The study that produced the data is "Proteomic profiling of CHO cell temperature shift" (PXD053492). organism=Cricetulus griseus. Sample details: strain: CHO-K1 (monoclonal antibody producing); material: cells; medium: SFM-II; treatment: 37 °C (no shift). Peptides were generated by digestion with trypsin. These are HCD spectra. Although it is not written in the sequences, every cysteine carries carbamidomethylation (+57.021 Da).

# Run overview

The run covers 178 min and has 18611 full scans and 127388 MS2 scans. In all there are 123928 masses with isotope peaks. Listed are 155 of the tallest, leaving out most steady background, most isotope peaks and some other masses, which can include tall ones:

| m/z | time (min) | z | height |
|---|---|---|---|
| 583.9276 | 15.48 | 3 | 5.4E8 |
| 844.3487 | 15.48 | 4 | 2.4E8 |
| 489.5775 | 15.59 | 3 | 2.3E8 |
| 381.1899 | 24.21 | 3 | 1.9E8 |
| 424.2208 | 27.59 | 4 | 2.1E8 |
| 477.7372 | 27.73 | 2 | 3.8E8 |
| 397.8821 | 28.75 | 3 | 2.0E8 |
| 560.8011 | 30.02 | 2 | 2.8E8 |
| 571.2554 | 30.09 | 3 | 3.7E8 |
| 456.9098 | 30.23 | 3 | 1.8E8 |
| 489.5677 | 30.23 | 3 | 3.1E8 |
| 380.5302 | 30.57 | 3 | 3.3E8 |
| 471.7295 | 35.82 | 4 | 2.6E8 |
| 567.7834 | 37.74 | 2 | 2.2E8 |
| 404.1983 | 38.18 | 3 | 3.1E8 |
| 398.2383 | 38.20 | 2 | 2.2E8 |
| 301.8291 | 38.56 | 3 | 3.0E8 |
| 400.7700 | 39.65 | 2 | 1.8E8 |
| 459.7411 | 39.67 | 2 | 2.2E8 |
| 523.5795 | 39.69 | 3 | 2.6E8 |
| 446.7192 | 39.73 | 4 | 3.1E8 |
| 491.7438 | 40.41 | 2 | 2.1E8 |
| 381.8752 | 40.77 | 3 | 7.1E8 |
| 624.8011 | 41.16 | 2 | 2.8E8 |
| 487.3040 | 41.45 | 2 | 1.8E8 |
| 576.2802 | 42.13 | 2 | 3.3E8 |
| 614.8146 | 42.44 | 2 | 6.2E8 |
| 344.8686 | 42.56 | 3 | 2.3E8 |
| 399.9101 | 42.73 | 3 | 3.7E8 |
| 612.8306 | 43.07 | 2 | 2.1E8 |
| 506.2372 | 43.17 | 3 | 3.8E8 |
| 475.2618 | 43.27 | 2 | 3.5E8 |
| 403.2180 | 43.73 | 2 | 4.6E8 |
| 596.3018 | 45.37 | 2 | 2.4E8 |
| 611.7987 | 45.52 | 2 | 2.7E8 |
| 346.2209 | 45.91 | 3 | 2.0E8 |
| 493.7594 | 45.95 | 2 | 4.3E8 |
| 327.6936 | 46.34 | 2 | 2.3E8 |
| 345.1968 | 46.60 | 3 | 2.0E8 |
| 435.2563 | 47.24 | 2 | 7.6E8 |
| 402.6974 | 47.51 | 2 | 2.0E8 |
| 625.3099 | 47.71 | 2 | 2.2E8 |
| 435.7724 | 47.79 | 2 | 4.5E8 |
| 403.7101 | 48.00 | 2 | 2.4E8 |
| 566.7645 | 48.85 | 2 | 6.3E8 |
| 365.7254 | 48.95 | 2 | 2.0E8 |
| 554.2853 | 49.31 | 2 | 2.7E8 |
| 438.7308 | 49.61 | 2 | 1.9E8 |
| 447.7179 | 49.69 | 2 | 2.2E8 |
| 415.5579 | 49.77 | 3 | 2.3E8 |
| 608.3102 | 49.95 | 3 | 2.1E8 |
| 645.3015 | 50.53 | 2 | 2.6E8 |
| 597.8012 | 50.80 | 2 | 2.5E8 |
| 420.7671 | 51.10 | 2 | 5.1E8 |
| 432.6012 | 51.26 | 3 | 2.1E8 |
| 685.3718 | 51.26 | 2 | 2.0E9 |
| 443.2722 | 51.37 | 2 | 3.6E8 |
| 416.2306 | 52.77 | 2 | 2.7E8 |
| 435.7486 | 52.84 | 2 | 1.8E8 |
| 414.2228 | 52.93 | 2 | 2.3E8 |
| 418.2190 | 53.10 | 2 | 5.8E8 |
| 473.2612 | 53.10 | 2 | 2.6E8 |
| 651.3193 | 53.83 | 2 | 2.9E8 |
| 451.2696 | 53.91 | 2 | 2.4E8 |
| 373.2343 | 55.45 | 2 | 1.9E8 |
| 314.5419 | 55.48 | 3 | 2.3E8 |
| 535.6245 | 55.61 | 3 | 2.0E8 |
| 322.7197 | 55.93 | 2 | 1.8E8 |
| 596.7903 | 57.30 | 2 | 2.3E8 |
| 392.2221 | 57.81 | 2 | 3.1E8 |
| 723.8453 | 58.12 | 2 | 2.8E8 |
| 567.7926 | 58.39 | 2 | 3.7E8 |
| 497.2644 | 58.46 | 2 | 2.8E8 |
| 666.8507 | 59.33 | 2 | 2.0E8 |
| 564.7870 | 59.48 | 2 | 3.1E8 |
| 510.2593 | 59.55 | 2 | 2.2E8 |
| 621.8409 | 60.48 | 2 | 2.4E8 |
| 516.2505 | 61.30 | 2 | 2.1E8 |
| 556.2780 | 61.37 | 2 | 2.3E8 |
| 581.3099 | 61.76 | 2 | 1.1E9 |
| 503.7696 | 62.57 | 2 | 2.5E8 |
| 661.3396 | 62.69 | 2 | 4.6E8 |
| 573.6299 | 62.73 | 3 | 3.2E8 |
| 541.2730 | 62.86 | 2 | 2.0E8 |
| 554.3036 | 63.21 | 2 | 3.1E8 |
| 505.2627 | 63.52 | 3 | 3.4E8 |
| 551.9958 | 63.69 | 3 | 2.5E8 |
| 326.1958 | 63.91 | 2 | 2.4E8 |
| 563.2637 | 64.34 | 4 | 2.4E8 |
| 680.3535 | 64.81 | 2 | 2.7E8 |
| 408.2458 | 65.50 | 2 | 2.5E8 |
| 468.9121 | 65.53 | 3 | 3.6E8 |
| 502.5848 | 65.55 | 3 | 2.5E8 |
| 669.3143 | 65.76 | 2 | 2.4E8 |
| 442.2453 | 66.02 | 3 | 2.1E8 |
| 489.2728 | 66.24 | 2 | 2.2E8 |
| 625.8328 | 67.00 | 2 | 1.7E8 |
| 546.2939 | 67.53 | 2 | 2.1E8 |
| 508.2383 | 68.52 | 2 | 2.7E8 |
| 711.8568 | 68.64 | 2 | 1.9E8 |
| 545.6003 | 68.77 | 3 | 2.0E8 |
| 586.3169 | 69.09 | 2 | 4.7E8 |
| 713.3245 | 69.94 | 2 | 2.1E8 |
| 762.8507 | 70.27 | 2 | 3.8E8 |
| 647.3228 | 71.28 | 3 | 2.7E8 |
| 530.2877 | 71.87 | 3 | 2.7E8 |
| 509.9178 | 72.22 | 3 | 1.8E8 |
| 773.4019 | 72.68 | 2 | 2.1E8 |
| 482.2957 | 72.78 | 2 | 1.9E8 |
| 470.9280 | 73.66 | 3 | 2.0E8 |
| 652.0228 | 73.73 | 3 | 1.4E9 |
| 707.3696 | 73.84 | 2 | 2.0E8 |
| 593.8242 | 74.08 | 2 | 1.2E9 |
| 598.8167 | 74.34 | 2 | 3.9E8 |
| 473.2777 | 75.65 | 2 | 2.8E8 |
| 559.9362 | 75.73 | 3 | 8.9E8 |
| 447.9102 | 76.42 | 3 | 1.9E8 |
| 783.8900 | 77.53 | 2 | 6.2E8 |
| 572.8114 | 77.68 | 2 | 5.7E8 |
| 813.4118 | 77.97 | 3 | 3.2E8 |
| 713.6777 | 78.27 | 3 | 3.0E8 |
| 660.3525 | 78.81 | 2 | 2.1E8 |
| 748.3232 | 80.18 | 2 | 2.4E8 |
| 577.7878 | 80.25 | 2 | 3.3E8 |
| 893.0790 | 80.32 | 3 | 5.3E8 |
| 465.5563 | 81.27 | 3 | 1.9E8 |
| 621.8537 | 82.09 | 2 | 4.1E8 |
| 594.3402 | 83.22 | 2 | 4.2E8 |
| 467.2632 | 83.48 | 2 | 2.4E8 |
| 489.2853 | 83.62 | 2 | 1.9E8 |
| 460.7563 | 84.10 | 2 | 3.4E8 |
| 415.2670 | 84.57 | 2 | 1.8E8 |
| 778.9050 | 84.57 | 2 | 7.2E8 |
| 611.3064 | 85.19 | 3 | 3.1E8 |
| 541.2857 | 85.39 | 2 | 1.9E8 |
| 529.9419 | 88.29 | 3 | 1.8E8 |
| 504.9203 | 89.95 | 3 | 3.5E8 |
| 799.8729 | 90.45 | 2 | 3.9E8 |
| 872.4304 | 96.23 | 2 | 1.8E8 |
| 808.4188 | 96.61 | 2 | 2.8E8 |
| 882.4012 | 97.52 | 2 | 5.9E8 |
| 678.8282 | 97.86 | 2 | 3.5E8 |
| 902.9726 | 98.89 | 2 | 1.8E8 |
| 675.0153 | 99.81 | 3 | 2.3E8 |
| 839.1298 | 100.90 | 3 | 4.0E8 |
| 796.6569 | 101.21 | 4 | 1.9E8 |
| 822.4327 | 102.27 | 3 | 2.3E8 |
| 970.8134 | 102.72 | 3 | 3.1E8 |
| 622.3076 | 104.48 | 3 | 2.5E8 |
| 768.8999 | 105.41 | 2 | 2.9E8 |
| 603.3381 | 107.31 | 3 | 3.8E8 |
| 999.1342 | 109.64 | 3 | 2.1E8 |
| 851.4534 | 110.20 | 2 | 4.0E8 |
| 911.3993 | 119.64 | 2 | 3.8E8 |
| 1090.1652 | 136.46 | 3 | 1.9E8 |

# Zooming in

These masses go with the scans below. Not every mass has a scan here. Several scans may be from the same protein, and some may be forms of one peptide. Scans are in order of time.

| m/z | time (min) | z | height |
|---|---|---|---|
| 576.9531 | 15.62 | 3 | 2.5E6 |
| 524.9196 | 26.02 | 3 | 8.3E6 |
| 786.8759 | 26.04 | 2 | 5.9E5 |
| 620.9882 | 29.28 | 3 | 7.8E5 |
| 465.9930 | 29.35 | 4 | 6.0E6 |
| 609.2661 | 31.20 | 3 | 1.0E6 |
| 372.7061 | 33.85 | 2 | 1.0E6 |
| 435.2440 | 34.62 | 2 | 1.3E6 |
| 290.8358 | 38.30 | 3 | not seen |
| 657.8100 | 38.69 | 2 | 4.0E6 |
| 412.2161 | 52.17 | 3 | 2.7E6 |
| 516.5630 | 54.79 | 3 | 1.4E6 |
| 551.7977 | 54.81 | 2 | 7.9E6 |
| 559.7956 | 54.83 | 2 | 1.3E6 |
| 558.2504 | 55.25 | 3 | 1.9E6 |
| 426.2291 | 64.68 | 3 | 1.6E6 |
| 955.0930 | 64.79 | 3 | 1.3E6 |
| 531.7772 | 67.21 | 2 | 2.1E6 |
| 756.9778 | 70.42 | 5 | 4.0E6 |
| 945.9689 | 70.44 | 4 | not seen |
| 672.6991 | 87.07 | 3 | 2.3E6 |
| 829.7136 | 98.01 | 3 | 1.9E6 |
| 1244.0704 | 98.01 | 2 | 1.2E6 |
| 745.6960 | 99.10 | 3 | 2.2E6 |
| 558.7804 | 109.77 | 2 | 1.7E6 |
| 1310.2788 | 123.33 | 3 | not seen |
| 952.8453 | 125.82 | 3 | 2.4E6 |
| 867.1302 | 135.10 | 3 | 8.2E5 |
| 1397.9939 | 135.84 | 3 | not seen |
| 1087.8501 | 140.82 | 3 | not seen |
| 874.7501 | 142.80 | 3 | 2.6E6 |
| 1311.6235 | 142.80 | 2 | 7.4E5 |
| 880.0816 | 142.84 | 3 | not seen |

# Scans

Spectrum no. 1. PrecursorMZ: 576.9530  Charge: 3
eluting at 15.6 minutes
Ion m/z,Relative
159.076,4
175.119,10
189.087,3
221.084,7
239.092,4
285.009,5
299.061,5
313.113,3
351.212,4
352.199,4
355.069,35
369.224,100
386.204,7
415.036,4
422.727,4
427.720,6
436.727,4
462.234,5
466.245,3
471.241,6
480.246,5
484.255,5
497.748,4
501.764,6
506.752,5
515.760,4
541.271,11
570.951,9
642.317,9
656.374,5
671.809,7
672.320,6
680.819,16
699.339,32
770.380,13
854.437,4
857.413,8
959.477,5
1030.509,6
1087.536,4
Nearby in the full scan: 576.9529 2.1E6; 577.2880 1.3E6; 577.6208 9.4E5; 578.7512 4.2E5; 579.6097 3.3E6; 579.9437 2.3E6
Explained peaks:
| m/z | ion |
|---|---|
| 159.076 | int. SA |
| 175.119 | y1 |
| 189.087 | int. TS |
| 351.212 | y3-H2O |
| 352.199 | y3-NH3 |
| 369.224 | y3 |
| 386.204 | b6++ |
| 427.720 | b7-H2O++ |
| 436.727 | b7++ |
| 466.245 | y4-H2O |
| 471.241 | b8-H2O++ |
| 480.246 | b8++ |
| 484.255 | y4 |
| 506.752 | b9-H2O++ |
| 515.760 | b9++ |
| 541.271 | y5 |
| 570.951 | precursor-H2O+++ |
| 642.317 | y6 |
| 656.374 | b5 |
| 671.809 | b13-H2O++ |
| 680.819 | b13++ |
| 699.339 | y7 |
| 770.380 | y8 |
| 854.437 | b7-H2O |
| 857.413 | y9 |
| 959.477 | b8 |
| 1030.509 | b9 |
| 1087.536 | b10 |
Peptide candidates:
1. RLKEEDTSAGTGDPPR - 99%

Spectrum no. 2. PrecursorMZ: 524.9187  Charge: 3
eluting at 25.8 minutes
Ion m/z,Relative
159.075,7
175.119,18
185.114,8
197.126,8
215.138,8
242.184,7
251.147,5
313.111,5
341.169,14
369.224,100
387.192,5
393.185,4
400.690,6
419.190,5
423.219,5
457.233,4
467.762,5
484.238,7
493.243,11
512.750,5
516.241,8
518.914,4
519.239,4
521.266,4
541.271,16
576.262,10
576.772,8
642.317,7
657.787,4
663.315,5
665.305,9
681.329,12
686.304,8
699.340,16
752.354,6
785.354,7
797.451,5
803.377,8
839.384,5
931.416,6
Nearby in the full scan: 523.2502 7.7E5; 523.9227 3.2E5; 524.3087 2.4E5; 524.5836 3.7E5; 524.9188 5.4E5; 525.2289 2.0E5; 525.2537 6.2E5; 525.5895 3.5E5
Relative to scan 1, the neutral mass is about 156.10 Da lighter. Shared peaks include scan 1's y1, y3, y5, y6 and y7. Shifted by that mass: that scan's b8 to 803.377 (b7 here).
Explained peaks:
| m/z | ion |
|---|---|
| 159.075 | int. SA |
| 175.119 | y1 |
| 185.114 | y3++ |
| 242.184 | b2 |
| 341.169 | y7-H2O++ |
| 369.224 | y3 |
| 393.185 | b7-H2O++ |
| 518.914 | precursor-H2O+++ |
| 519.239 | precursor-NH3+++ |
| 541.271 | y5 |
| 642.317 | y6 |
| 681.329 | y7-H2O |
| 699.340 | y7 |
| 752.354 | y8-H2O |
| 785.354 | b7-H2O |
| 803.377 | b7 |
Peptide candidates:
1. LKEEDTSAGTGDPPR - 99%

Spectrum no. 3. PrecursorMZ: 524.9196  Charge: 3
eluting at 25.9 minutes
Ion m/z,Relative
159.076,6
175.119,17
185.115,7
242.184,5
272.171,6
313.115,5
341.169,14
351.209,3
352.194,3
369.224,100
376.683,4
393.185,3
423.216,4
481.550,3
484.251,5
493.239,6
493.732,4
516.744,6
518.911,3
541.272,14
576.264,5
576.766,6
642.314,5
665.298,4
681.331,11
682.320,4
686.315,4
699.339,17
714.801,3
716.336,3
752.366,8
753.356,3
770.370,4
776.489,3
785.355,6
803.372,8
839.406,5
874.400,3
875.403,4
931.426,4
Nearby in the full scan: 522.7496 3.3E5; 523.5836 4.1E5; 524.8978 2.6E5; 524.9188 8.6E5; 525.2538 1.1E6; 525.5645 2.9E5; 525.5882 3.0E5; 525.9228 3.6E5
Same precursor as scan 2 and at about the same time. Shared peaks include scan 2's b2, b7, y1, y3, y3++, y5, y6 and y7.
Explained peaks:
| m/z | ion |
|---|---|
| 159.076 | int. SA |
| 175.119 | y1 |
| 185.115 | y3++ |
| 242.184 | b2 |
| 272.171 | y2 |
| 341.169 | y7-H2O++ |
| 351.209 | y3-H2O |
| 352.194 | y3-NH3 |
| 369.224 | y3 |
| 376.683 | y8-H2O++ |
| 393.185 | b7-H2O++ |
| 484.251 | y4 |
| 516.744 | b10++ |
| 518.911 | precursor-H2O+++ |
| 541.272 | y5 |
| 642.314 | y6 |
| 681.331 | y7-H2O |
| 682.320 | y7-NH3 |
| 699.339 | y7 |
| 716.336 | b6 |
| 752.366 | y8-H2O |
| 753.356 | y8-NH3 |
| 770.370 | y8 |
| 785.355 | b7-H2O |
| 803.372 | b7 |
| 839.406 | y9-H2O |
| 874.400 | b8 |
| 931.426 | b9 |
Peptide candidates:
1. LKEEDTSAGTGDPPR - 99%

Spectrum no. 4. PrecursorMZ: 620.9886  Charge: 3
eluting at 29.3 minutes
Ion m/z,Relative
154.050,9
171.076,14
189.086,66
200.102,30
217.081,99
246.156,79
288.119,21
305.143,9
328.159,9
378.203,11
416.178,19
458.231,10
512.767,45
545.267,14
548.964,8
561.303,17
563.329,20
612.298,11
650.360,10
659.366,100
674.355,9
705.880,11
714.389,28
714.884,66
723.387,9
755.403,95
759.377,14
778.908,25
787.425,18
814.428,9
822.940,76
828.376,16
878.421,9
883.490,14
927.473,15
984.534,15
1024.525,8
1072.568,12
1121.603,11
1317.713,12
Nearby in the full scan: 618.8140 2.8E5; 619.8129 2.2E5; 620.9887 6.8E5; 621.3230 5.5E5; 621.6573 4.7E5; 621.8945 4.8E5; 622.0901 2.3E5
Explained peaks:
| m/z | ion |
|---|---|
| 189.086 | a2 |
| 200.102 | int. AQ |
| 217.081 | b2 |
| 246.156 | y2 |
| 288.119 | b3 |
| 328.159 | int. AQQ |
| 378.203 | y7++ |
| 416.178 | b4 |
| 458.231 | y4 |
| 545.267 | y5 |
| 548.964 | y15+++ |
| 561.303 | y10++ |
| 563.329 | int. PVHTK |
| 650.360 | y12-H2O++ |
| 659.366 | y12++ |
| 714.389 | y13-H2O++ |
| 714.884 | y13-NH3++ |
| 723.387 | y13++ |
| 755.403 | y7 |
| 778.908 | y14-NH3++ |
| 787.425 | y14++ |
| 814.428 | y15-NH3++ |
| 822.940 | y15++ |
| 883.490 | y8 |
| 984.534 | y9 |
| 1121.603 | y10 |
| 1317.713 | y12 |
Peptide candidates:
1. SEAQQPVHTKPLSPDAR - 99%

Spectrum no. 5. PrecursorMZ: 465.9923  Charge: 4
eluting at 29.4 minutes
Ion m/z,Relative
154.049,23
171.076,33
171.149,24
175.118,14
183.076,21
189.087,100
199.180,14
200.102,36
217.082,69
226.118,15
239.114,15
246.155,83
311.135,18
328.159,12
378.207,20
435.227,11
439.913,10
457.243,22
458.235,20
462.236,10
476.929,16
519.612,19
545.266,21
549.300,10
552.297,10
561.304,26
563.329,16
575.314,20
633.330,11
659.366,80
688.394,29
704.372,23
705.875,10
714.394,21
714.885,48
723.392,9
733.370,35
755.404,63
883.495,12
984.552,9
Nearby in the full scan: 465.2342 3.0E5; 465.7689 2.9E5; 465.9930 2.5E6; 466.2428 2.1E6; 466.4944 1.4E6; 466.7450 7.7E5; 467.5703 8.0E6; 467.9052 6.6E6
The same neutral mass as scan 4, at another charge and at about the same time. Shared peaks include that scan's y5, y7, y7++, y8, y9, y10++, y12++ and y13++.
Explained peaks:
| m/z | ion |
|---|---|
| 175.118 | y1 |
| 189.087 | a2 |
| 200.102 | int. AQ |
| 217.082 | b2 |
| 226.118 | int. QP |
| 239.114 | int. HT |
| 246.155 | y2 |
| 328.159 | int. AQQ |
| 378.207 | y7++ |
| 439.913 | y12+++ |
| 458.235 | y4 |
| 545.266 | y5 |
| 552.297 | y10-H2O++ |
| 561.304 | y10++ |
| 563.329 | int. PVHTK |
| 659.366 | y12++ |
| 714.394 | y13-H2O++ |
| 714.885 | y13-NH3++ |
| 723.392 | y13++ |
| 755.404 | y7 |
| 883.495 | y8 |
| 984.552 | y9 |
Peptide candidates:
1. SEAQQPVHTKPLSPDAR - 99%

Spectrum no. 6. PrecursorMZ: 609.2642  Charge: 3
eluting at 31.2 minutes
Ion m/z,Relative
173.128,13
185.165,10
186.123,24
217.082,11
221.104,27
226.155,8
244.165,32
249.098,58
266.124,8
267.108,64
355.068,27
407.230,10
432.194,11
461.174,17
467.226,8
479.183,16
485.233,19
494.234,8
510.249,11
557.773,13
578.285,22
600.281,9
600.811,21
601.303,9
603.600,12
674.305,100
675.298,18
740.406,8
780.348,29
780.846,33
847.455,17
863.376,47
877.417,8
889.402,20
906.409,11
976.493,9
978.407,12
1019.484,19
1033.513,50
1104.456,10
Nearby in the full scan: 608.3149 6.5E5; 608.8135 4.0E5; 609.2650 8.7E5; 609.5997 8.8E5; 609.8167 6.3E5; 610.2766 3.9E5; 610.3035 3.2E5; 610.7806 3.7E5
Explained peaks:
| m/z | ion |
|---|---|
| 226.155 | y2-H2O |
| 244.165 | y2 |
| 249.098 | b2-H2O |
| 267.108 | b2 |
| 407.230 | y3 |
| 432.194 | y7++ |
| 461.174 | b4-H2O |
| 479.183 | b4 |
| 485.233 | int. PGSKD |
| 603.600 | precursor-NH3+++ |
| 674.305 | y12++ |
| 780.348 | y14++ |
| 780.846 | y14++ isotope |
| 863.376 | y7 |
| 978.407 | y8 |
Peptide candidates:
1. EHPDPGSKDPEDDYPK - 90%

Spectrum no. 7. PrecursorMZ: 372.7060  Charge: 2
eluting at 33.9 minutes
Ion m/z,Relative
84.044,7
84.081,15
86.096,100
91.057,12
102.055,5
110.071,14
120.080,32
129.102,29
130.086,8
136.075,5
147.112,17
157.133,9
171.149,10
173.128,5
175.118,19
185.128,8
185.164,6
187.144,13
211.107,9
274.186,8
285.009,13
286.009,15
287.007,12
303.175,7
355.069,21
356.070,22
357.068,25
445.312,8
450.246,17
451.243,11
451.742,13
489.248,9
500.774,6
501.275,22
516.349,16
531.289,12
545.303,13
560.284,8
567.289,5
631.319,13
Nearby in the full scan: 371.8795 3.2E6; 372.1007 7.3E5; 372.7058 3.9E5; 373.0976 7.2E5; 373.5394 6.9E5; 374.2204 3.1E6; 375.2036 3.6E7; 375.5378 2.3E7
Explained peaks:
| m/z | ion |
|---|---|
| 84.081 | immonium K-NH3 |
| 86.096 | immonium L/I |
| 129.102 | y1-H2O |
| 130.086 | y1-NH3 |
| 147.112 | y1 |
| 157.133 | a2 |
| 185.128 | b2 |
| 489.248 | y4 |
| 560.284 | y5 |
| 631.319 | y6 |
Peptide candidates:
1. IAAPNMK - 75%
2. none of these - 25%

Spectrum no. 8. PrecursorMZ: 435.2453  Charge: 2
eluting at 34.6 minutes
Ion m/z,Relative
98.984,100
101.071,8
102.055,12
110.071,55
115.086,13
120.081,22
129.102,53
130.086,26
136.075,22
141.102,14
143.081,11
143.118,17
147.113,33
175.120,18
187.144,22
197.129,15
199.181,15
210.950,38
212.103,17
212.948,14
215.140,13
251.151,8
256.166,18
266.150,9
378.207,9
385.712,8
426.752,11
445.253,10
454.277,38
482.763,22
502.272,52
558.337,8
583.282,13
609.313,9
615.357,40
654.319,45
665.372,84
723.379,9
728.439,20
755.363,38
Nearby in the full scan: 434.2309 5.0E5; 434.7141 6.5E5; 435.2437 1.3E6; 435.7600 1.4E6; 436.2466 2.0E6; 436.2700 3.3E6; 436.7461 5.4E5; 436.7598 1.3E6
Explained peaks: no ion series assigned
Peptide candidates: unidentified

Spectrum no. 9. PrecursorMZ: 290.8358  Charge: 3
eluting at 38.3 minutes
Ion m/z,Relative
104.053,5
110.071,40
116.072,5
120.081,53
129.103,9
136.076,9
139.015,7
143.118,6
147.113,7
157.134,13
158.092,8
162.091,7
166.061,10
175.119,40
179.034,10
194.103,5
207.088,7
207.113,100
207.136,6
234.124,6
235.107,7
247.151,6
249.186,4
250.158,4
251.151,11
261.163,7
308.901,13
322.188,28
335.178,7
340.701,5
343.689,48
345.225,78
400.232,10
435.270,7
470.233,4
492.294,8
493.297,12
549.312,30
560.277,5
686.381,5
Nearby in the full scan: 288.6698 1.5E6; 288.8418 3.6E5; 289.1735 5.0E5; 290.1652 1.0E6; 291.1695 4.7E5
Explained peaks:
| m/z | ion |
|---|---|
| 110.071 | immonium H |
| 120.081 | immonium F |
| 157.134 | a2 |
| 158.092 | y1-NH3 |
| 175.119 | y1 |
| 251.151 | int. IH |
| 322.188 | b3 |
| 335.178 | y5-NH3++ |
| 343.689 | y5++ |
| 400.232 | y6++ |
| 435.270 | y3 |
| 549.312 | b5 |
| 686.381 | y5 |
Peptide candidates:
1. AIHNIFR - 99%

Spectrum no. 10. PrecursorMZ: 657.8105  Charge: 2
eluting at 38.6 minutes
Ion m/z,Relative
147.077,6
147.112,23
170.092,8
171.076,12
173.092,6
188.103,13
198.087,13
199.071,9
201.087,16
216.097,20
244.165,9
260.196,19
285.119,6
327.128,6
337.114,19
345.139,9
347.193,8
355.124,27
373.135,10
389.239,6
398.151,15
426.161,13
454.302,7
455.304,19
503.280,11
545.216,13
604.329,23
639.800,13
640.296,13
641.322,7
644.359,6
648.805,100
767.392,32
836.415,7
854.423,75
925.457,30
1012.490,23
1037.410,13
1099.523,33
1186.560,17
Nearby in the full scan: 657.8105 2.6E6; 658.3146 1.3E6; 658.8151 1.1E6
Explained peaks:
| m/z | ion |
|---|---|
| 147.112 | y1 |
| 188.103 | a2 |
| 198.087 | b2-H2O |
| 199.071 | b2-NH3 |
| 216.097 | b2 |
| 260.196 | y2 |
| 285.119 | b3-H2O |
| 327.128 | int. TNE-H2O |
| 345.139 | int. TNE |
| 373.135 | b4-NH3 |
| 389.239 | y3 |
| 503.280 | y4 |
| 604.329 | y5 |
| 648.805 | precursor-H2O++ |
| 767.392 | y6 |
| 836.415 | y7-H2O |
| 854.423 | y7 |
| 925.457 | y8 |
| 1012.490 | y9 |
| 1037.410 | b10-H2O |
| 1099.523 | y10 |
| 1186.560 | y11 |
Peptide candidates:
1. QSSSASYTNELK - 99%

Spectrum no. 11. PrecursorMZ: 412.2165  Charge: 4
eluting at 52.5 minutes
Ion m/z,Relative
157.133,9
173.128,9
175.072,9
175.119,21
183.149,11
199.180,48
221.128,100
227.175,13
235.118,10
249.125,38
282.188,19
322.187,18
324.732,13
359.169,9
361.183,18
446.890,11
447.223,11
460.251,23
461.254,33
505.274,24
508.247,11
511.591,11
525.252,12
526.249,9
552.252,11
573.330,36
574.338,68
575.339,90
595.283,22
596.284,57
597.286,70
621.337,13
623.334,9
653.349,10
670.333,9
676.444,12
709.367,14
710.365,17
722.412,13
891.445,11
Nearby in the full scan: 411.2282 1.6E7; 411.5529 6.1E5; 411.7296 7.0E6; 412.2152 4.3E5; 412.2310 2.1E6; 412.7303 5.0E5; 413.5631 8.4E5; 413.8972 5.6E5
Explained peaks: no ion series assigned
Peptide candidates: unassigned

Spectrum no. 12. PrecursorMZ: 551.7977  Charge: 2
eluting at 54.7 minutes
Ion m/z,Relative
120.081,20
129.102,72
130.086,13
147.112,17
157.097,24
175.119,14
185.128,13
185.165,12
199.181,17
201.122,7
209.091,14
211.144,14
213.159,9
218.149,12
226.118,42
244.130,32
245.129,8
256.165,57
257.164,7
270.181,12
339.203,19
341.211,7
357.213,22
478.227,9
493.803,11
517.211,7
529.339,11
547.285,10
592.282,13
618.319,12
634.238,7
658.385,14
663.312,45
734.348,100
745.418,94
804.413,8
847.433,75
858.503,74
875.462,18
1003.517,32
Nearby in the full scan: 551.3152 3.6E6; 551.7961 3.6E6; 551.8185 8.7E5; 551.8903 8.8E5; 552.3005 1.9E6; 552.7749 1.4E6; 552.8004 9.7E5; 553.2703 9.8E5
Explained peaks:
| m/z | ion |
|---|---|
| 129.102 | a2 |
| 130.086 | y1-NH3 |
| 147.112 | y1 |
| 157.097 | b2 |
| 185.128 | int. LA |
| 185.165 | int. VL-CO |
| 201.122 | y2-NH3 |
| 213.159 | int. VL |
| 218.149 | y2 |
| 256.165 | b3 |
| 270.181 | int. GVL |
| 478.227 | y4 |
| 663.312 | y6 |
| 734.348 | y7 |
| 847.433 | y8 |
| 1003.517 | y10 |
Peptide candidates:
1. VGVLAANMEAK - 99%

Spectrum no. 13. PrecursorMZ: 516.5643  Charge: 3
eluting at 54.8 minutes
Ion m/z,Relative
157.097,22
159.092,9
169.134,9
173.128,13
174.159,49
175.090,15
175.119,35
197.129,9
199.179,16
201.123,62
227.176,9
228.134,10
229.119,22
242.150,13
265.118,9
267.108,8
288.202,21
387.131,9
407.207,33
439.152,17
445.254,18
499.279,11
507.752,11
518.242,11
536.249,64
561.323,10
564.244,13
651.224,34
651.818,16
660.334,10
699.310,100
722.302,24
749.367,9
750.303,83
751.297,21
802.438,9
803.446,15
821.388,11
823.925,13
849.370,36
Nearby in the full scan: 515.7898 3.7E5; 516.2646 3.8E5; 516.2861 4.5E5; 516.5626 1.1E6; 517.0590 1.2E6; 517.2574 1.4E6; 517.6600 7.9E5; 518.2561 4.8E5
Explained peaks:
| m/z | ion |
|---|---|
| 175.119 | y1 |
| 407.207 | y3 |
| 439.152 | b4 |
| 518.242 | y4-H2O |
| 536.249 | y4 |
| 699.310 | y5 |
| 750.303 | b7 |
| 849.370 | b8 |
Peptide candidates:
1. ADDHPDVVYETMR - 99%

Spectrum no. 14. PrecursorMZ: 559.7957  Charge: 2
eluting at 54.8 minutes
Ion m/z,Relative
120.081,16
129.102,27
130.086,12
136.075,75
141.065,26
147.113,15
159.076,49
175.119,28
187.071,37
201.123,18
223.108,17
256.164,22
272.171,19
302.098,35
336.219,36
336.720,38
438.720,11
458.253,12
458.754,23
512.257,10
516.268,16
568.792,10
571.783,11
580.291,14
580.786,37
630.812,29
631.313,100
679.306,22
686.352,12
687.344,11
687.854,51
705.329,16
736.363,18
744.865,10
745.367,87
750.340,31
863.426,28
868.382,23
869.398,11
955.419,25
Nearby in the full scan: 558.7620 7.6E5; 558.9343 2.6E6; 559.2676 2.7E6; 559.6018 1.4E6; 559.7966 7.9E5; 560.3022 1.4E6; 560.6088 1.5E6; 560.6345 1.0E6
Relative to scan 12, this peptide measures about 16.00 Da heavier. Shared peaks include scan 12's b3 and y1. Shifted by that mass: that scan's y6 to 679.306, y7 to 750.340, y8 to 863.426.
Explained peaks:
| m/z | ion |
|---|---|
| 129.102 | a2 |
| 130.086 | y1-NH3 |
| 147.113 | y1 |
| 201.123 | y2-NH3 |
| 256.164 | b3 |
| 679.306 | y6 |
| 750.340 | y7 |
| 863.426 | y8 |
Peptide candidates:
1. VGVLAANM(ox)EAK - 90%

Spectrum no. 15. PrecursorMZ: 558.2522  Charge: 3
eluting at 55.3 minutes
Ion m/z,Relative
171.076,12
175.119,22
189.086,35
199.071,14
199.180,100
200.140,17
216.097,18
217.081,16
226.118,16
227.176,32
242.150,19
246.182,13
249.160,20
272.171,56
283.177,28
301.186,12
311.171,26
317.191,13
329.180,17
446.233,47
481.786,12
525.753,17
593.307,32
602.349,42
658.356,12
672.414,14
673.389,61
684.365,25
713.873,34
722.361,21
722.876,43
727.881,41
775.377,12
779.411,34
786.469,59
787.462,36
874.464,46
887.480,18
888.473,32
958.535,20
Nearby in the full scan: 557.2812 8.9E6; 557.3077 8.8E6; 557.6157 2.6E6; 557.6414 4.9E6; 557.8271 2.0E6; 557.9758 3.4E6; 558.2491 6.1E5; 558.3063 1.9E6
Explained peaks:
| m/z | ion |
|---|---|
| 175.119 | y1 |
| 226.118 | b2-H2O |
| 317.191 | y3 |
| 446.233 | y4 |
| 593.307 | y5 |
| 722.361 | y6 |
Peptide candidates:
1. DKFQETSDEFEAAR - 90%

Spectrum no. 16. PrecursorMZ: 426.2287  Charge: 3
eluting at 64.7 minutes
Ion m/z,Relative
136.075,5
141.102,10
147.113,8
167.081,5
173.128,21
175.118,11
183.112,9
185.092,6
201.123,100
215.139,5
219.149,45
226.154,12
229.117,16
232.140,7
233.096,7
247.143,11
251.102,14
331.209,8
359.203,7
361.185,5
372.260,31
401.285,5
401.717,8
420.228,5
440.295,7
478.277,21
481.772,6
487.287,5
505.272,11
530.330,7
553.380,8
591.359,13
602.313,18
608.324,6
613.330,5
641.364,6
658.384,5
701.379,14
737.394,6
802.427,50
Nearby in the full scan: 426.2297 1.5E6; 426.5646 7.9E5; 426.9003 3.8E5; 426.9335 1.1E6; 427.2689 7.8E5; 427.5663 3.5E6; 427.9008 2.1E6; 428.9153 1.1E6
Explained peaks:
| m/z | ion |
|---|---|
| 147.113 | y1 |
| 201.123 | a2 |
| 219.149 | int. FV-CO |
| 226.154 | int. PK |
| 229.117 | b2 |
| 247.143 | int. FV |
| 372.260 | y3 |
| 401.717 | y7++ |
| 420.228 | precursor-H2O+++ |
| 487.287 | y4 |
| 602.313 | y5 |
| 701.379 | y6 |
| 802.427 | y7 |
Peptide candidates:
1. DLFVTVDDPKK - 99%

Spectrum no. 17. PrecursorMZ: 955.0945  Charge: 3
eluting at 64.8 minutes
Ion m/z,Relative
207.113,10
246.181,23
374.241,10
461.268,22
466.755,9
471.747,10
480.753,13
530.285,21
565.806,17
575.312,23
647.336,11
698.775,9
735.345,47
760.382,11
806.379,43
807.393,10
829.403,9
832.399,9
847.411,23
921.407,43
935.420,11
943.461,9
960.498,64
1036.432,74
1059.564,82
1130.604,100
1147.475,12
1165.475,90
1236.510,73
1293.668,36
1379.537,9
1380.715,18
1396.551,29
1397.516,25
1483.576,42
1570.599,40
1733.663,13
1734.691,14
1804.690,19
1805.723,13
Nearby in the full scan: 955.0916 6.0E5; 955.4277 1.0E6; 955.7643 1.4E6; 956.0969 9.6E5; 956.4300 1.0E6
Explained peaks:
| m/z | ion |
|---|---|
| 246.181 | y2 |
| 374.241 | y3 |
| 461.268 | y4 |
| 471.747 | b9-H2O++ |
| 480.753 | b9++ |
| 530.285 | b10++ |
| 565.806 | b11++ |
| 575.312 | y5 |
| 647.336 | b12++ |
| 698.775 | y12++ |
| 735.345 | y6 |
| 760.382 | b7 |
| 806.379 | y7 |
| 829.403 | b8-H2O |
| 847.411 | b8 |
| 921.407 | y8 |
| 943.461 | b9-NH3 |
| 960.498 | b9 |
| 1036.432 | y9 |
| 1059.564 | b10 |
| 1130.604 | b11 |
| 1147.475 | y10-H2O |
| 1165.475 | y10 |
| 1236.510 | y11 |
| 1293.668 | b12 |
| 1380.715 | b13 |
| 1396.551 | y12 |
| 1483.576 | y13 |
| 1570.599 | y14 |
| 1733.663 | y15 |
| 1804.690 | y16 |
Peptide candidates:
1. KVSTTENSLVAYSSCAEDDACNSQVK - 99%

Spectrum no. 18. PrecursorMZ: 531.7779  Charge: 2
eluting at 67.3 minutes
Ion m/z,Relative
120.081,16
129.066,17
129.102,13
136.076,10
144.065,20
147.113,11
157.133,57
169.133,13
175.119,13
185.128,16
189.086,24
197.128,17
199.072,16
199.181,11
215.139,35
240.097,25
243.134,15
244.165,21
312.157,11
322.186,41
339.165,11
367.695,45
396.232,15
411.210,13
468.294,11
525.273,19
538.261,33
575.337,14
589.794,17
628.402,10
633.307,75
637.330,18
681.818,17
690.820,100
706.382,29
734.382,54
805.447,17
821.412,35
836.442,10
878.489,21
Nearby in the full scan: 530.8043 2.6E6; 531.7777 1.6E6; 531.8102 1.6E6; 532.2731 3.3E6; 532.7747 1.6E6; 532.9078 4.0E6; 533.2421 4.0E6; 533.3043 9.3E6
Explained peaks:
| m/z | ion |
|---|---|
| 129.102 | y1-H2O |
| 147.113 | y1 |
| 240.097 | b2-H2O |
| 339.165 | b3-H2O |
| 575.337 | y5 |
| 706.382 | y6 |
| 805.447 | y7 |
Peptide candidates:
1. EQVMDVLTK - 90%

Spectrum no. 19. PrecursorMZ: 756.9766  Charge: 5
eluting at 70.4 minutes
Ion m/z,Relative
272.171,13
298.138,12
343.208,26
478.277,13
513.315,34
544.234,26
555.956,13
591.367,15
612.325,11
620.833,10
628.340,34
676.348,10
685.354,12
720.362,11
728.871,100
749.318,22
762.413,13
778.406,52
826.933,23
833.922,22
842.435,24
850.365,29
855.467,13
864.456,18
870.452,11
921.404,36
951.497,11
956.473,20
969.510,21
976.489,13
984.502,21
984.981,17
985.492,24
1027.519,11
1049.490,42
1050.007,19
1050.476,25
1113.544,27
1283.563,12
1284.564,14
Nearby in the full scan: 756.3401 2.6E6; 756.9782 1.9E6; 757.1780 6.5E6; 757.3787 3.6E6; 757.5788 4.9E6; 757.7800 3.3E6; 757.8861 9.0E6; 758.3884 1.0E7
Explained peaks:
| m/z | ion |
|---|---|
| 272.171 | y2 |
| 343.208 | y3 |
| 478.277 | b5 |
| 513.315 | y5 |
| 612.325 | y11-NH3++ |
| 620.833 | y11++ |
| 628.340 | y6 |
| 676.348 | y12-H2O++ |
| 685.354 | y12++ |
| 720.362 | y13-NH3++ |
| 728.871 | y13++ |
| 762.413 | b15++ |
| 778.406 | y14++ |
| 826.933 | b16++ |
| 833.922 | y15-NH3++ |
| 842.435 | y15++ |
| 855.467 | y8 |
| 864.456 | b9 |
| 870.452 | b17++ |
| 956.473 | b19++ |
| 984.502 | y9 |
| 984.981 | b20++ |
| 1027.519 | b10 |
| 1113.544 | b22++ |
Peptide candidates:
1. LGHGLLSGEYSKPALESGDGEQVSEQKEVQDGIAPR - 99%
Further peaks fit a co-eluting peptide: EVSFQATGDSEWR (2+), giving y6 749.318, y7 850.365, y8 921.404, y11 1283.563

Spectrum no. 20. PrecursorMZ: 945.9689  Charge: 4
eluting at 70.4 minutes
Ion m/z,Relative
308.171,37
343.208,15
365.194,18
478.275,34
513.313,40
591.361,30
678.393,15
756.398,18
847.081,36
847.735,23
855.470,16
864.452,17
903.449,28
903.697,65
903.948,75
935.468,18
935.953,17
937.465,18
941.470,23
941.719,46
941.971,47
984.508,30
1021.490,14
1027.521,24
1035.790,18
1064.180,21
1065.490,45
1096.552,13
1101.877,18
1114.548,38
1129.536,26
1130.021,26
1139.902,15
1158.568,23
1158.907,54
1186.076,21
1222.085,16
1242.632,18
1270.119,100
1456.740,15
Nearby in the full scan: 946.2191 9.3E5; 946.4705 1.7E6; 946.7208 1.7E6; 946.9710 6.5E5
Same neutral mass as scan 19, at another charge and at about the same time. Shared peaks include scan 19's b5, b9, b10, y3, y5, y8 and y9.
Explained peaks:
| m/z | ion |
|---|---|
| 308.171 | b3 |
| 343.208 | y3 |
| 365.194 | b4 |
| 478.275 | b5 |
| 513.313 | y5 |
| 591.361 | b6 |
| 678.393 | b7 |
| 756.398 | y7 |
| 847.081 | y24+++ |
| 847.735 | b25+++ |
| 855.470 | y8 |
| 864.452 | b9 |
| 903.449 | y34++++ |
| 903.697 | y34++++ isotope |
| 903.948 | y34++++ 2nd isotope |
| 935.468 | y17++ |
| 941.470 | precursor-H2O++++ |
| 941.719 | precursor-NH3++++ |
| 941.971 | precursor-NH3++++ isotope |
| 984.508 | y9 |
| 1021.490 | y19++ |
| 1027.521 | b10 |
| 1064.180 | y30+++ |
| 1096.552 | b11-H2O |
| 1101.877 | y31+++ |
| 1114.548 | b11 |
| 1129.536 | y21++ |
| 1158.568 | y33+++ |
| 1158.907 | y33+++ isotope |
| 1186.076 | y22++ |
| 1242.632 | b12 |
| 1270.119 | y24++ |
| 1456.740 | y13 |
Peptide candidates:
1. LGHGLLSGEYSKPALESGDGEQVSEQKEVQDGIAPR - 99%

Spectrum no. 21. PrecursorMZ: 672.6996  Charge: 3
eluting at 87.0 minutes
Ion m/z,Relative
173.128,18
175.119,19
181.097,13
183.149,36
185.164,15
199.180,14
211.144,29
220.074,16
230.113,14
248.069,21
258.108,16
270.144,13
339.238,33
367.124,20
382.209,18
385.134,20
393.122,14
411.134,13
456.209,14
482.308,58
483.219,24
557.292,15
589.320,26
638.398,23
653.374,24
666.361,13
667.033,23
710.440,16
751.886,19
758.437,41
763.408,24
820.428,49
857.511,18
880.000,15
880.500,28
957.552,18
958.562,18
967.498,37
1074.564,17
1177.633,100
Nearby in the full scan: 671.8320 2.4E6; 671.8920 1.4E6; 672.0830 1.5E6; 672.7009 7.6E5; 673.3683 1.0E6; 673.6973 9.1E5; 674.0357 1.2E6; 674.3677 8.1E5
Explained peaks:
| m/z | ion |
|---|---|
| 175.119 | y1 |
| 183.149 | int. PL-CO |
| 211.144 | int. PL |
| 230.113 | a2 |
| 258.108 | b2 |
| 339.238 | int. PLK |
| 382.209 | y7++ |
| 385.134 | b4-NH3 |
| 483.219 | b5-H2O |
| 589.320 | y11++ |
| 653.374 | y12++ |
| 666.361 | y6 |
| 667.033 | precursor-NH3+++ |
| 758.437 | y14++ |
| 763.408 | y7 |
| 820.428 | y8 |
| 880.000 | y17++ |
| 880.500 | y17++ isotope |
| 967.498 | y9 |
| 1177.633 | y11 |
Peptide candidates:
1. QESGVPLKPLFGPGYTGIR - 99%

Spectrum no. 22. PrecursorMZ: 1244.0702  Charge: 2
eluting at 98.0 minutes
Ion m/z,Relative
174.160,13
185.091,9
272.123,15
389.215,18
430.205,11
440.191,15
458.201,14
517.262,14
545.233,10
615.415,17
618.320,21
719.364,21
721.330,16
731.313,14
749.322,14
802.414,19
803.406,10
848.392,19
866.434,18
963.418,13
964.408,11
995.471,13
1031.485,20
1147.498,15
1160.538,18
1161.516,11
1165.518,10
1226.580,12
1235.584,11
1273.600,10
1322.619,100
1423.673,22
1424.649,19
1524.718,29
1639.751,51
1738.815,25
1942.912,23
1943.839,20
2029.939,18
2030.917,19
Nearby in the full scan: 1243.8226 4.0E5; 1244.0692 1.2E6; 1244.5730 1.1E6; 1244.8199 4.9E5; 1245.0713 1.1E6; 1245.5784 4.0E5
Explained peaks:
| m/z | ion |
|---|---|
| 185.091 | b2 |
| 272.123 | b3 |
| 389.215 | y3 |
| 430.205 | a4 |
| 440.191 | b4-H2O |
| 458.201 | b4 |
| 545.233 | b5 |
| 618.320 | y5 |
| 719.364 | y6 |
| 721.330 | a7 |
| 731.313 | b7-H2O |
| 749.322 | b7 |
| 848.392 | b8 |
| 866.434 | y7 |
| 963.418 | b9 |
| 995.471 | y8 |
| 1147.498 | b11-H2O |
| 1165.518 | b11 |
| 1322.619 | y11 |
| 1423.673 | y12 |
| 1524.718 | y13 |
| 1639.751 | y14 |
| 1738.815 | y15 |
| 1942.912 | y17 |
| 2029.939 | y18 |
Peptide candidates:
1. SPSWSGFVDTTPTEEFTTQNQK - 99%

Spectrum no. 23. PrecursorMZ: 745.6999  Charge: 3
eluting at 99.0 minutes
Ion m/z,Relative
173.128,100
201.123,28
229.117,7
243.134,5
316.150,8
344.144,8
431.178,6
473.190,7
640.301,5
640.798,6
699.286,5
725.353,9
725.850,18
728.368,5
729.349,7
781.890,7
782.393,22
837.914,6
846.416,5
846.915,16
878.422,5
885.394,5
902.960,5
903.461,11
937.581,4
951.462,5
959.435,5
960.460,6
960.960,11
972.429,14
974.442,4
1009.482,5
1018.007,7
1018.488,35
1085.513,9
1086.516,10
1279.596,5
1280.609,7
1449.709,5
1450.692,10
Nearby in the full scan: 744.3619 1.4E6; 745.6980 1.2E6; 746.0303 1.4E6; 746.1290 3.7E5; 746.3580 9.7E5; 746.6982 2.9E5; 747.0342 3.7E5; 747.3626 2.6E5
Explained peaks:
| m/z | ion |
|---|---|
| 173.128 | a2 |
| 201.123 | b2 |
| 229.117 | int. LD |
| 243.134 | int. LE |
| 316.150 | b3 |
| 344.144 | int. LDD |
| 431.178 | b4 |
| 473.190 | int. DDLE |
| 640.301 | y12++ |
| 640.798 | y12++ isotope |
| 725.353 | y14++ |
| 781.890 | y15++ |
| 846.416 | y16++ |
| 885.394 | y8 |
| 902.960 | y17++ |
| 903.461 | y17++ isotope |
| 951.462 | y18-H2O++ |
| 972.429 | y9 |
| 1009.482 | y19-NH3++ |
| 1085.513 | y10 |
| 1086.516 | y10 isotope |
| 1279.596 | y12 |
| 1280.609 | y12 isotope |
| 1449.709 | y14 |
Peptide candidates:
1. SLDDLEIGLGHLSSSSFNSEK - 90%

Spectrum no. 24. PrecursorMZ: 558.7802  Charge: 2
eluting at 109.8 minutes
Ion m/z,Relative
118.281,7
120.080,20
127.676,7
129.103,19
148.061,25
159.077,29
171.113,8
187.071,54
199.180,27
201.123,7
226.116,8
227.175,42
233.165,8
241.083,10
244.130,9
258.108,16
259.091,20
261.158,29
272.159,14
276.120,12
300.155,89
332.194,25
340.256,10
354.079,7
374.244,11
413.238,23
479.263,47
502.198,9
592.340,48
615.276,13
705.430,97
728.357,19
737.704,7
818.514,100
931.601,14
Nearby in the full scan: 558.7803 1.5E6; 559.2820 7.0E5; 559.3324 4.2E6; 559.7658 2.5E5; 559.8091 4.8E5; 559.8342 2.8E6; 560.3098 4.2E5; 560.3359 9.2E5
Explained peaks:
| m/z | ion |
|---|---|
| 148.061 | y1 |
| 171.113 | b2 |
| 258.108 | y2-H2O |
| 259.091 | y2-NH3 |
| 272.159 | a3 |
| 276.120 | y2 |
| 300.155 | b3 |
| 615.276 | b5 |
| 728.357 | b6 |
Peptide candidates:
1. IGEWELIQE - 99%

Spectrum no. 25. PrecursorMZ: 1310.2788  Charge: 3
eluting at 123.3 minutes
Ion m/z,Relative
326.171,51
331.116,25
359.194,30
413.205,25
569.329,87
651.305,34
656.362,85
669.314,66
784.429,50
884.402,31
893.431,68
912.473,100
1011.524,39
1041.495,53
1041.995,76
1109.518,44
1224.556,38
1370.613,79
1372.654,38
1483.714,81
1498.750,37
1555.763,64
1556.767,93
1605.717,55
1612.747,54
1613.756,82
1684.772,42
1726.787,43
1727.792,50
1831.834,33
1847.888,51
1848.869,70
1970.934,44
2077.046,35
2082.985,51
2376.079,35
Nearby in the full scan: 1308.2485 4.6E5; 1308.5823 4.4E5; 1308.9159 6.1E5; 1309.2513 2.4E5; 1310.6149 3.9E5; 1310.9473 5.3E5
Explained peaks:
| m/z | ion |
|---|---|
| 326.171 | int. PLD |
| 359.194 | y3 |
| 413.205 | int. SPLD |
| 569.329 | y5 |
| 651.305 | b6 |
| 656.362 | y6 |
| 784.429 | y7 |
| 893.431 | b8 |
| 912.473 | y8 |
| 1041.495 | b19++ |
| 1041.995 | b19++ isotope |
| 1109.518 | b10 |
| 1370.613 | b12 |
| 1483.714 | b13 |
| 1498.750 | y14 |
| 1555.763 | y15 |
| 1556.767 | y15 isotope |
| 1612.747 | b14 |
| 1613.756 | b14 isotope |
| 1684.772 | y16 |
| 1726.787 | b15 |
| 1727.792 | b15 isotope |
| 1847.888 | y17 |
Peptide candidates:
1. DIHGVELESENFIENGANIYEGDSGDLVQQSPLDPK - 90%

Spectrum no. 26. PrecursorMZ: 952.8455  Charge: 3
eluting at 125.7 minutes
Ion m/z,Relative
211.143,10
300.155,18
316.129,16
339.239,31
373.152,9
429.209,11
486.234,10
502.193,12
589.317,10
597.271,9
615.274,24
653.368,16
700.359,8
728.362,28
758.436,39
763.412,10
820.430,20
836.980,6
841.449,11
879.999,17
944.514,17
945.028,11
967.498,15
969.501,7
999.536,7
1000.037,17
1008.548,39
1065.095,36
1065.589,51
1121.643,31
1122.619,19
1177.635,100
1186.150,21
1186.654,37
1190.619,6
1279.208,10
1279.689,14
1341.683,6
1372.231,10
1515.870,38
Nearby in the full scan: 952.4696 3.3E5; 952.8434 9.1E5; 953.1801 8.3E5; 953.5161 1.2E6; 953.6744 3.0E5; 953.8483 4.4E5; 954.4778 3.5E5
Against scan 21, the neutral mass is about 840.44 Da heavier. The peaks in common include scan 21's y7, y8, y9, y11, y11++, y12++, y14++ and y17++.
Explained peaks:
| m/z | ion |
|---|---|
| 211.143 | int. PL |
| 300.155 | b3 |
| 316.129 | int. EW |
| 339.239 | int. PLK |
| 373.152 | int. GEW |
| 486.234 | b4 |
| 502.193 | int. GEWE |
| 589.317 | y11++ |
| 597.271 | b5-H2O |
| 615.274 | b5 |
| 653.368 | y12++ |
| 728.362 | b6 |
| 758.436 | y14++ |
| 763.412 | y7 |
| 820.430 | y8 |
| 841.449 | b7 |
| 879.999 | y17++ |
| 944.514 | y18++ |
| 967.498 | y9 |
| 969.501 | b8 |
| 999.536 | y19-H2O++ |
| 1000.037 | y19-NH3++ |
| 1008.548 | y19++ |
| 1065.095 | y20++ |
| 1065.589 | y20++ isotope |
| 1121.643 | y21++ |
| 1177.635 | y11 |
| 1186.150 | y22++ |
| 1186.654 | y22++ isotope |
| 1279.208 | y23++ |
| 1341.683 | b12 |
| 1372.231 | y25++ |
| 1515.870 | y14 |
Peptide candidates:
1. IGEWELIQESGVPLKPLFGPGYTGIR - 99%

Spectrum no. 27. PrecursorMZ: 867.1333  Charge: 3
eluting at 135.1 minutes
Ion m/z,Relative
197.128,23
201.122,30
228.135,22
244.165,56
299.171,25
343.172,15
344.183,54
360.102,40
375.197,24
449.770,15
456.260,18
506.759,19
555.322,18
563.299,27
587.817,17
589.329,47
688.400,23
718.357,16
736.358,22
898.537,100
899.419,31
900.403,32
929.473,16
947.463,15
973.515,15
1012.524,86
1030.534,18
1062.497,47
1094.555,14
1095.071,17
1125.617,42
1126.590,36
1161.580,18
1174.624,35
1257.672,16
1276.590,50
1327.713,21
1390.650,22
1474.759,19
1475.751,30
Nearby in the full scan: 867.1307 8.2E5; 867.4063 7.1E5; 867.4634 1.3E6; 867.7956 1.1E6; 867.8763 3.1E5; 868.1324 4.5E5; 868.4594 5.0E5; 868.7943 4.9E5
Explained peaks:
| m/z | ion |
|---|---|
| 228.135 | int. LGG |
| 375.197 | y4 |
| 449.770 | y9++ |
| 506.759 | b9++ |
| 563.299 | b10++ |
| 589.329 | y6 |
| 688.400 | y7 |
| 718.357 | b7-H2O |
| 736.358 | b7 |
| 898.537 | y9 |
| 899.419 | b8 |
| 1012.524 | b9 |
| 1327.713 | y13 |
Peptide candidates:
1. ESHPATIYILFSDLNPLVTLGGNK - 90%

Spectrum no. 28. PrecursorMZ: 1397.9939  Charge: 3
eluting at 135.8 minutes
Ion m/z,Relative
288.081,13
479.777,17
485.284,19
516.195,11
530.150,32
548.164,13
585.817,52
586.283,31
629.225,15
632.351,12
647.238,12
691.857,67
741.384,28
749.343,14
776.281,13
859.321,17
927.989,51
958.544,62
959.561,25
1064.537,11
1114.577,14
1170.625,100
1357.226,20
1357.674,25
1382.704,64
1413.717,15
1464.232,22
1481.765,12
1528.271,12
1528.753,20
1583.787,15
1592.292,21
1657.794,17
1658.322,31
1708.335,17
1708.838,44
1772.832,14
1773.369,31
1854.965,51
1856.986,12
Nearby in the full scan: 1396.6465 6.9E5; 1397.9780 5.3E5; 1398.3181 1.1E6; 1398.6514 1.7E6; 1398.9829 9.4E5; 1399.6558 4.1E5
Explained peaks:
| m/z | ion |
|---|---|
| 288.081 | int. DGD |
| 479.777 | y8++ |
| 485.284 | y4 |
| 530.150 | b5-H2O |
| 548.164 | b5 |
| 585.817 | y10++ |
| 629.225 | b6-H2O |
| 632.351 | y5 |
| 647.238 | b6 |
| 691.857 | y12++ |
| 741.384 | y13++ |
| 776.281 | b7 |
| 859.321 | b8-H2O |
| 927.989 | y16++ |
| 958.544 | y8 |
| 1064.537 | y19++ |
| 1170.625 | y10 |
| 1382.704 | y12 |
| 1413.717 | y25++ |
| 1464.232 | y26++ |
| 1481.765 | y13 |
| 1528.271 | y27++ |
| 1583.787 | y28-NH3++ |
| 1592.292 | y28++ |
| 1657.794 | y29++ |
| 1708.335 | y30++ |
| 1708.838 | y30++ isotope |
| 1854.965 | y16 |
Peptide candidates:
1. EMDGDVETMQQTIEDLEVASDPLYVPDPDPTKFPVNR via the M+1 peak - 90%

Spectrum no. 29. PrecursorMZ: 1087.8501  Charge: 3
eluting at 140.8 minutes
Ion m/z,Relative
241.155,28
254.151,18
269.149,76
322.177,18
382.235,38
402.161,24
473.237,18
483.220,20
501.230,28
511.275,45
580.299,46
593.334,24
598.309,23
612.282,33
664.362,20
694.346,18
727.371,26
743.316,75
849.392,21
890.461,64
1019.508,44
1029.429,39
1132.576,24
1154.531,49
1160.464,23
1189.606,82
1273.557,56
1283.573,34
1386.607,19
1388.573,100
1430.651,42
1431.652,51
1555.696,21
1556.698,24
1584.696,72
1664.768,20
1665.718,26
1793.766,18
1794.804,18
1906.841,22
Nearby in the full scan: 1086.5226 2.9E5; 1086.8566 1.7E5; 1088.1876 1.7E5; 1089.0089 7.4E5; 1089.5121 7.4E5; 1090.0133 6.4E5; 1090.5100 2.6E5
Explained peaks:
| m/z | ion |
|---|---|
| 254.151 | int. GVP |
| 402.161 | b4 |
| 473.237 | a5 |
| 483.220 | b5-H2O |
| 501.230 | b5 |
| 694.346 | y6 |
| 890.461 | y8 |
| 1019.508 | y9 |
| 1132.576 | y10 |
| 1189.606 | y11 |
| 1555.696 | b15 |
| 1556.698 | b15 isotope |
Peptide candidates:
1. NTEGVPEEDEDGLVAWFALGIEPVAAEEFK - 90%

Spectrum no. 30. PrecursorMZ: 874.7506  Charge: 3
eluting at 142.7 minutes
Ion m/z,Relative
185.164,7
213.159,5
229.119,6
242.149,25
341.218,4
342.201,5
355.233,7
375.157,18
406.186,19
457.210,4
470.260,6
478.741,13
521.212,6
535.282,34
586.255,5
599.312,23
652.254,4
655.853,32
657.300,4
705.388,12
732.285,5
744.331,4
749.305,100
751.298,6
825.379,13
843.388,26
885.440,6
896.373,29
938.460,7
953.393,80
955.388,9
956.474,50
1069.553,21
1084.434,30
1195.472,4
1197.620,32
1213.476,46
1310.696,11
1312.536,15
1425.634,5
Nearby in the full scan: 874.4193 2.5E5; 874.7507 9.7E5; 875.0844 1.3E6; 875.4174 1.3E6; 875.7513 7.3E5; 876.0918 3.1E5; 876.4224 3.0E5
Explained peaks:
| m/z | ion |
|---|---|
| 185.164 | int. VI-CO |
| 213.159 | int. VI |
| 229.119 | int. LD |
| 242.149 | int. IQ |
| 341.218 | int. QLV |
| 342.201 | int. LVE |
| 355.233 | int. IIQ |
| 375.157 | y6++ |
| 406.186 | y3 |
| 457.210 | int. PMLD |
| 470.260 | int. QLVE |
| 521.212 | y4 |
| 586.255 | int. PMLDE |
| 652.254 | y5 |
| 732.285 | y6-NH3 |
| 744.331 | b7 |
| 749.305 | y6 |
| 825.379 | b8-H2O |
| 843.388 | b8 |
| 896.373 | y7 |
| 938.460 | b9-H2O |
| 953.393 | y8 |
| 956.474 | b9 |
| 1069.553 | b10 |
| 1084.434 | y9 |
| 1195.472 | y10-H2O |
| 1197.620 | b11 |
| 1213.476 | y10 |
| 1310.696 | b12 |
| 1312.536 | y11 |
| 1425.634 | y12 |
Peptide candidates:
1. APMLDESVIIQLVEMGFPMDACR - 98%

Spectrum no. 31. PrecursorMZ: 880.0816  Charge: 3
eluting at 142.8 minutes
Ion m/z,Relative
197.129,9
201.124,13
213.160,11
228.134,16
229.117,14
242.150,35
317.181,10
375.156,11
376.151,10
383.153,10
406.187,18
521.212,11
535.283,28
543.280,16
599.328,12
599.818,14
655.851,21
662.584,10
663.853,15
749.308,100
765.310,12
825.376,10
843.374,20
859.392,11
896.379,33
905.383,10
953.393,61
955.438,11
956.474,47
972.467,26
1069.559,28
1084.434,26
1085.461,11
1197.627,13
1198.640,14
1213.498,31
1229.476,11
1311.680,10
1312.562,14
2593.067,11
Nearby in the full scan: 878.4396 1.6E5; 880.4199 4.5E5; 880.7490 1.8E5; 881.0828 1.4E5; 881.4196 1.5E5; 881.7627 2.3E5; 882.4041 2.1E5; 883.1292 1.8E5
Against scan 30, the neutral mass is about 15.99 Da heavier. The peaks in common include that scan's y4, y6, y6++, y7, y8, y9, y10 and y11. Shifted by that mass: that scan's b8 to 859.392, b9 to 972.467.
Explained peaks:
| m/z | ion |
|---|---|
| 201.124 | int. LD-CO |
| 213.160 | int. VI |
| 229.117 | int. LD |
| 242.150 | int. IQ |
| 375.156 | y6++ |
| 376.151 | int. M(ox)LD |
| 406.187 | y3 |
| 521.212 | y4 |
| 749.308 | y6 |
| 825.376 | y14-NH3++ |
| 859.392 | b8 |
| 896.379 | y7 |
| 953.393 | y8 |
| 972.467 | b9 |
| 1084.434 | y9 |
| 1213.498 | y10 |
| 1312.562 | y11 |
Peptide candidates:
1. APM(ox)LDESVIIQLVEMGFPMDACR - 85%
2. APMLDESVIIQLVEM(ox)GFPMDACR - 5%
The site of the modification is ambiguous.

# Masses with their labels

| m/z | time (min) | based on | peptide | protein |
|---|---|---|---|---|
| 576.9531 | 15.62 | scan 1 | RLKEEDTSAGTGDPPR | Usp5 |
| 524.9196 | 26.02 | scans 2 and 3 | LKEEDTSAGTGDPPR | Usp5 |
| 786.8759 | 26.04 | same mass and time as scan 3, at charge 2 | LKEEDTSAGTGDPPR | Usp5 |
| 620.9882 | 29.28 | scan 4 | SEAQQPVHTKPLSPDAR | Lima1 |
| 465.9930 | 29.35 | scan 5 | SEAQQPVHTKPLSPDAR | Lima1 |
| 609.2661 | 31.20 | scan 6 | EHPDPGSKDPEDDYPK | Ash2l |
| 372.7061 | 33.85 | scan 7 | IAAPNMK (uncertain) | Smc1a, if the peptide is right |
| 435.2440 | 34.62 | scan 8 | unknown | - |
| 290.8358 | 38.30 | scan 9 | AIHNIFR | Appl1 |
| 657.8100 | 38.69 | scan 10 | QSSSASYTNELK | Lima1 |
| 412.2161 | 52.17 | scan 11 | unknown | - |
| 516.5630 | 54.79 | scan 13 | ADDHPDVVYETMR | Appl1 |
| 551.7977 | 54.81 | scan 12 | VGVLAANMEAK | Lima1 |
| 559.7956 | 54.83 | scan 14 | VGVLAANM(ox)EAK | Lima1 |
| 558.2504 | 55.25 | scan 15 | DKFQETSDEFEAAR | Smc1a |
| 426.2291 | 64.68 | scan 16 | DLFVTVDDPKK | Snx30 |
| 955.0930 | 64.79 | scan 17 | KVSTTENSLVAYSSCAEDDACNSQVK | Lima1 |
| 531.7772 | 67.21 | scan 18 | EQVMDVLTK | NAD-capped RNA hydrolase NUDT12 (A0A8C2LJW4) |
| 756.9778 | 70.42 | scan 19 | LGHGLLSGEYSKPALESGDGEQVSEQKEVQDGIAPR | Usp5 |
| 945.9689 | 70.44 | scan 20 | LGHGLLSGEYSKPALESGDGEQVSEQKEVQDGIAPR | Usp5 |
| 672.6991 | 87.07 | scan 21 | QESGVPLKPLFGPGYTGIR | Usp5 |
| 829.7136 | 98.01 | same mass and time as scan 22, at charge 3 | SPSWSGFVDTTPTEEFTTQNQK | Lima1 |
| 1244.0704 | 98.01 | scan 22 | SPSWSGFVDTTPTEEFTTQNQK | Lima1 |
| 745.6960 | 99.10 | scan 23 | SLDDLEIGLGHLSSSSFNSEK | Lima1 |
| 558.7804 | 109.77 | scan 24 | IGEWELIQE | Usp5 |
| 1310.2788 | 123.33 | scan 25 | DIHGVELESENFIENGANIYEGDSGDLVQQSPLDPK | Lima1 |
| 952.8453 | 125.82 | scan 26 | IGEWELIQESGVPLKPLFGPGYTGIR | Usp5 |
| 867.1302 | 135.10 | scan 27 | ESHPATIYILFSDLNPLVTLGGNK | NAD-capped RNA hydrolase NUDT12 (A0A8C2LJW4) |
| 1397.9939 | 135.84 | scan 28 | EMDGDVETMQQTIEDLEVASDPLYVPDPDPTKFPVNR via the M+1 peak | Appl1 |
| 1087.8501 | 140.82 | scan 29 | NTEGVPEEDEDGLVAWFALGIEPVAAEEFK | NAD-capped RNA hydrolase NUDT12 (A0A8C2LJW4) |
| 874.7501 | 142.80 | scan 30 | APMLDESVIIQLVEMGFPMDACR | Usp5 |
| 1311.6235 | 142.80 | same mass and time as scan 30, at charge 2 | APMLDESVIIQLVEMGFPMDACR | Usp5 |
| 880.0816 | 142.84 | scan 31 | APM(ox)LDESVIIQLVEMGFPMDACR (site uncertain) | Usp5 |

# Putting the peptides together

- Scans 1, 2, 3, 19, 20, 21, 24, 26, 30 and 31: 7 peptides of Ubiquitin carboxyl-terminal hydrolase (Usp5, G3GUP7). These scans cover residues 78-93, 304-329, 380-415 and 629-651 of its 835 residues.
- Scans 4, 5, 10, 12, 14, 17, 22, 23 and 25: 7 peptides of LIM domain and actin binding 1 (Lima1, G3HX69). These scans cover residues 230-250, 281-292, 324-366, 501-511 and 668-725 of its 759 residues.
- Scans 9, 13 and 28: 3 peptides of DCC-interacting protein 13-alpha (Appl1, A0A8C2QIU3). These scans cover residues 241-277, 515-527 and 534-540 of its 709 residues.
- Scans 18, 27 and 29: 3 peptides of NAD-capped RNA hydrolase NUDT12 (A0A8C2LJW4). These scans cover residues 143-166, 212-241 and 425-433 of its 470 residues.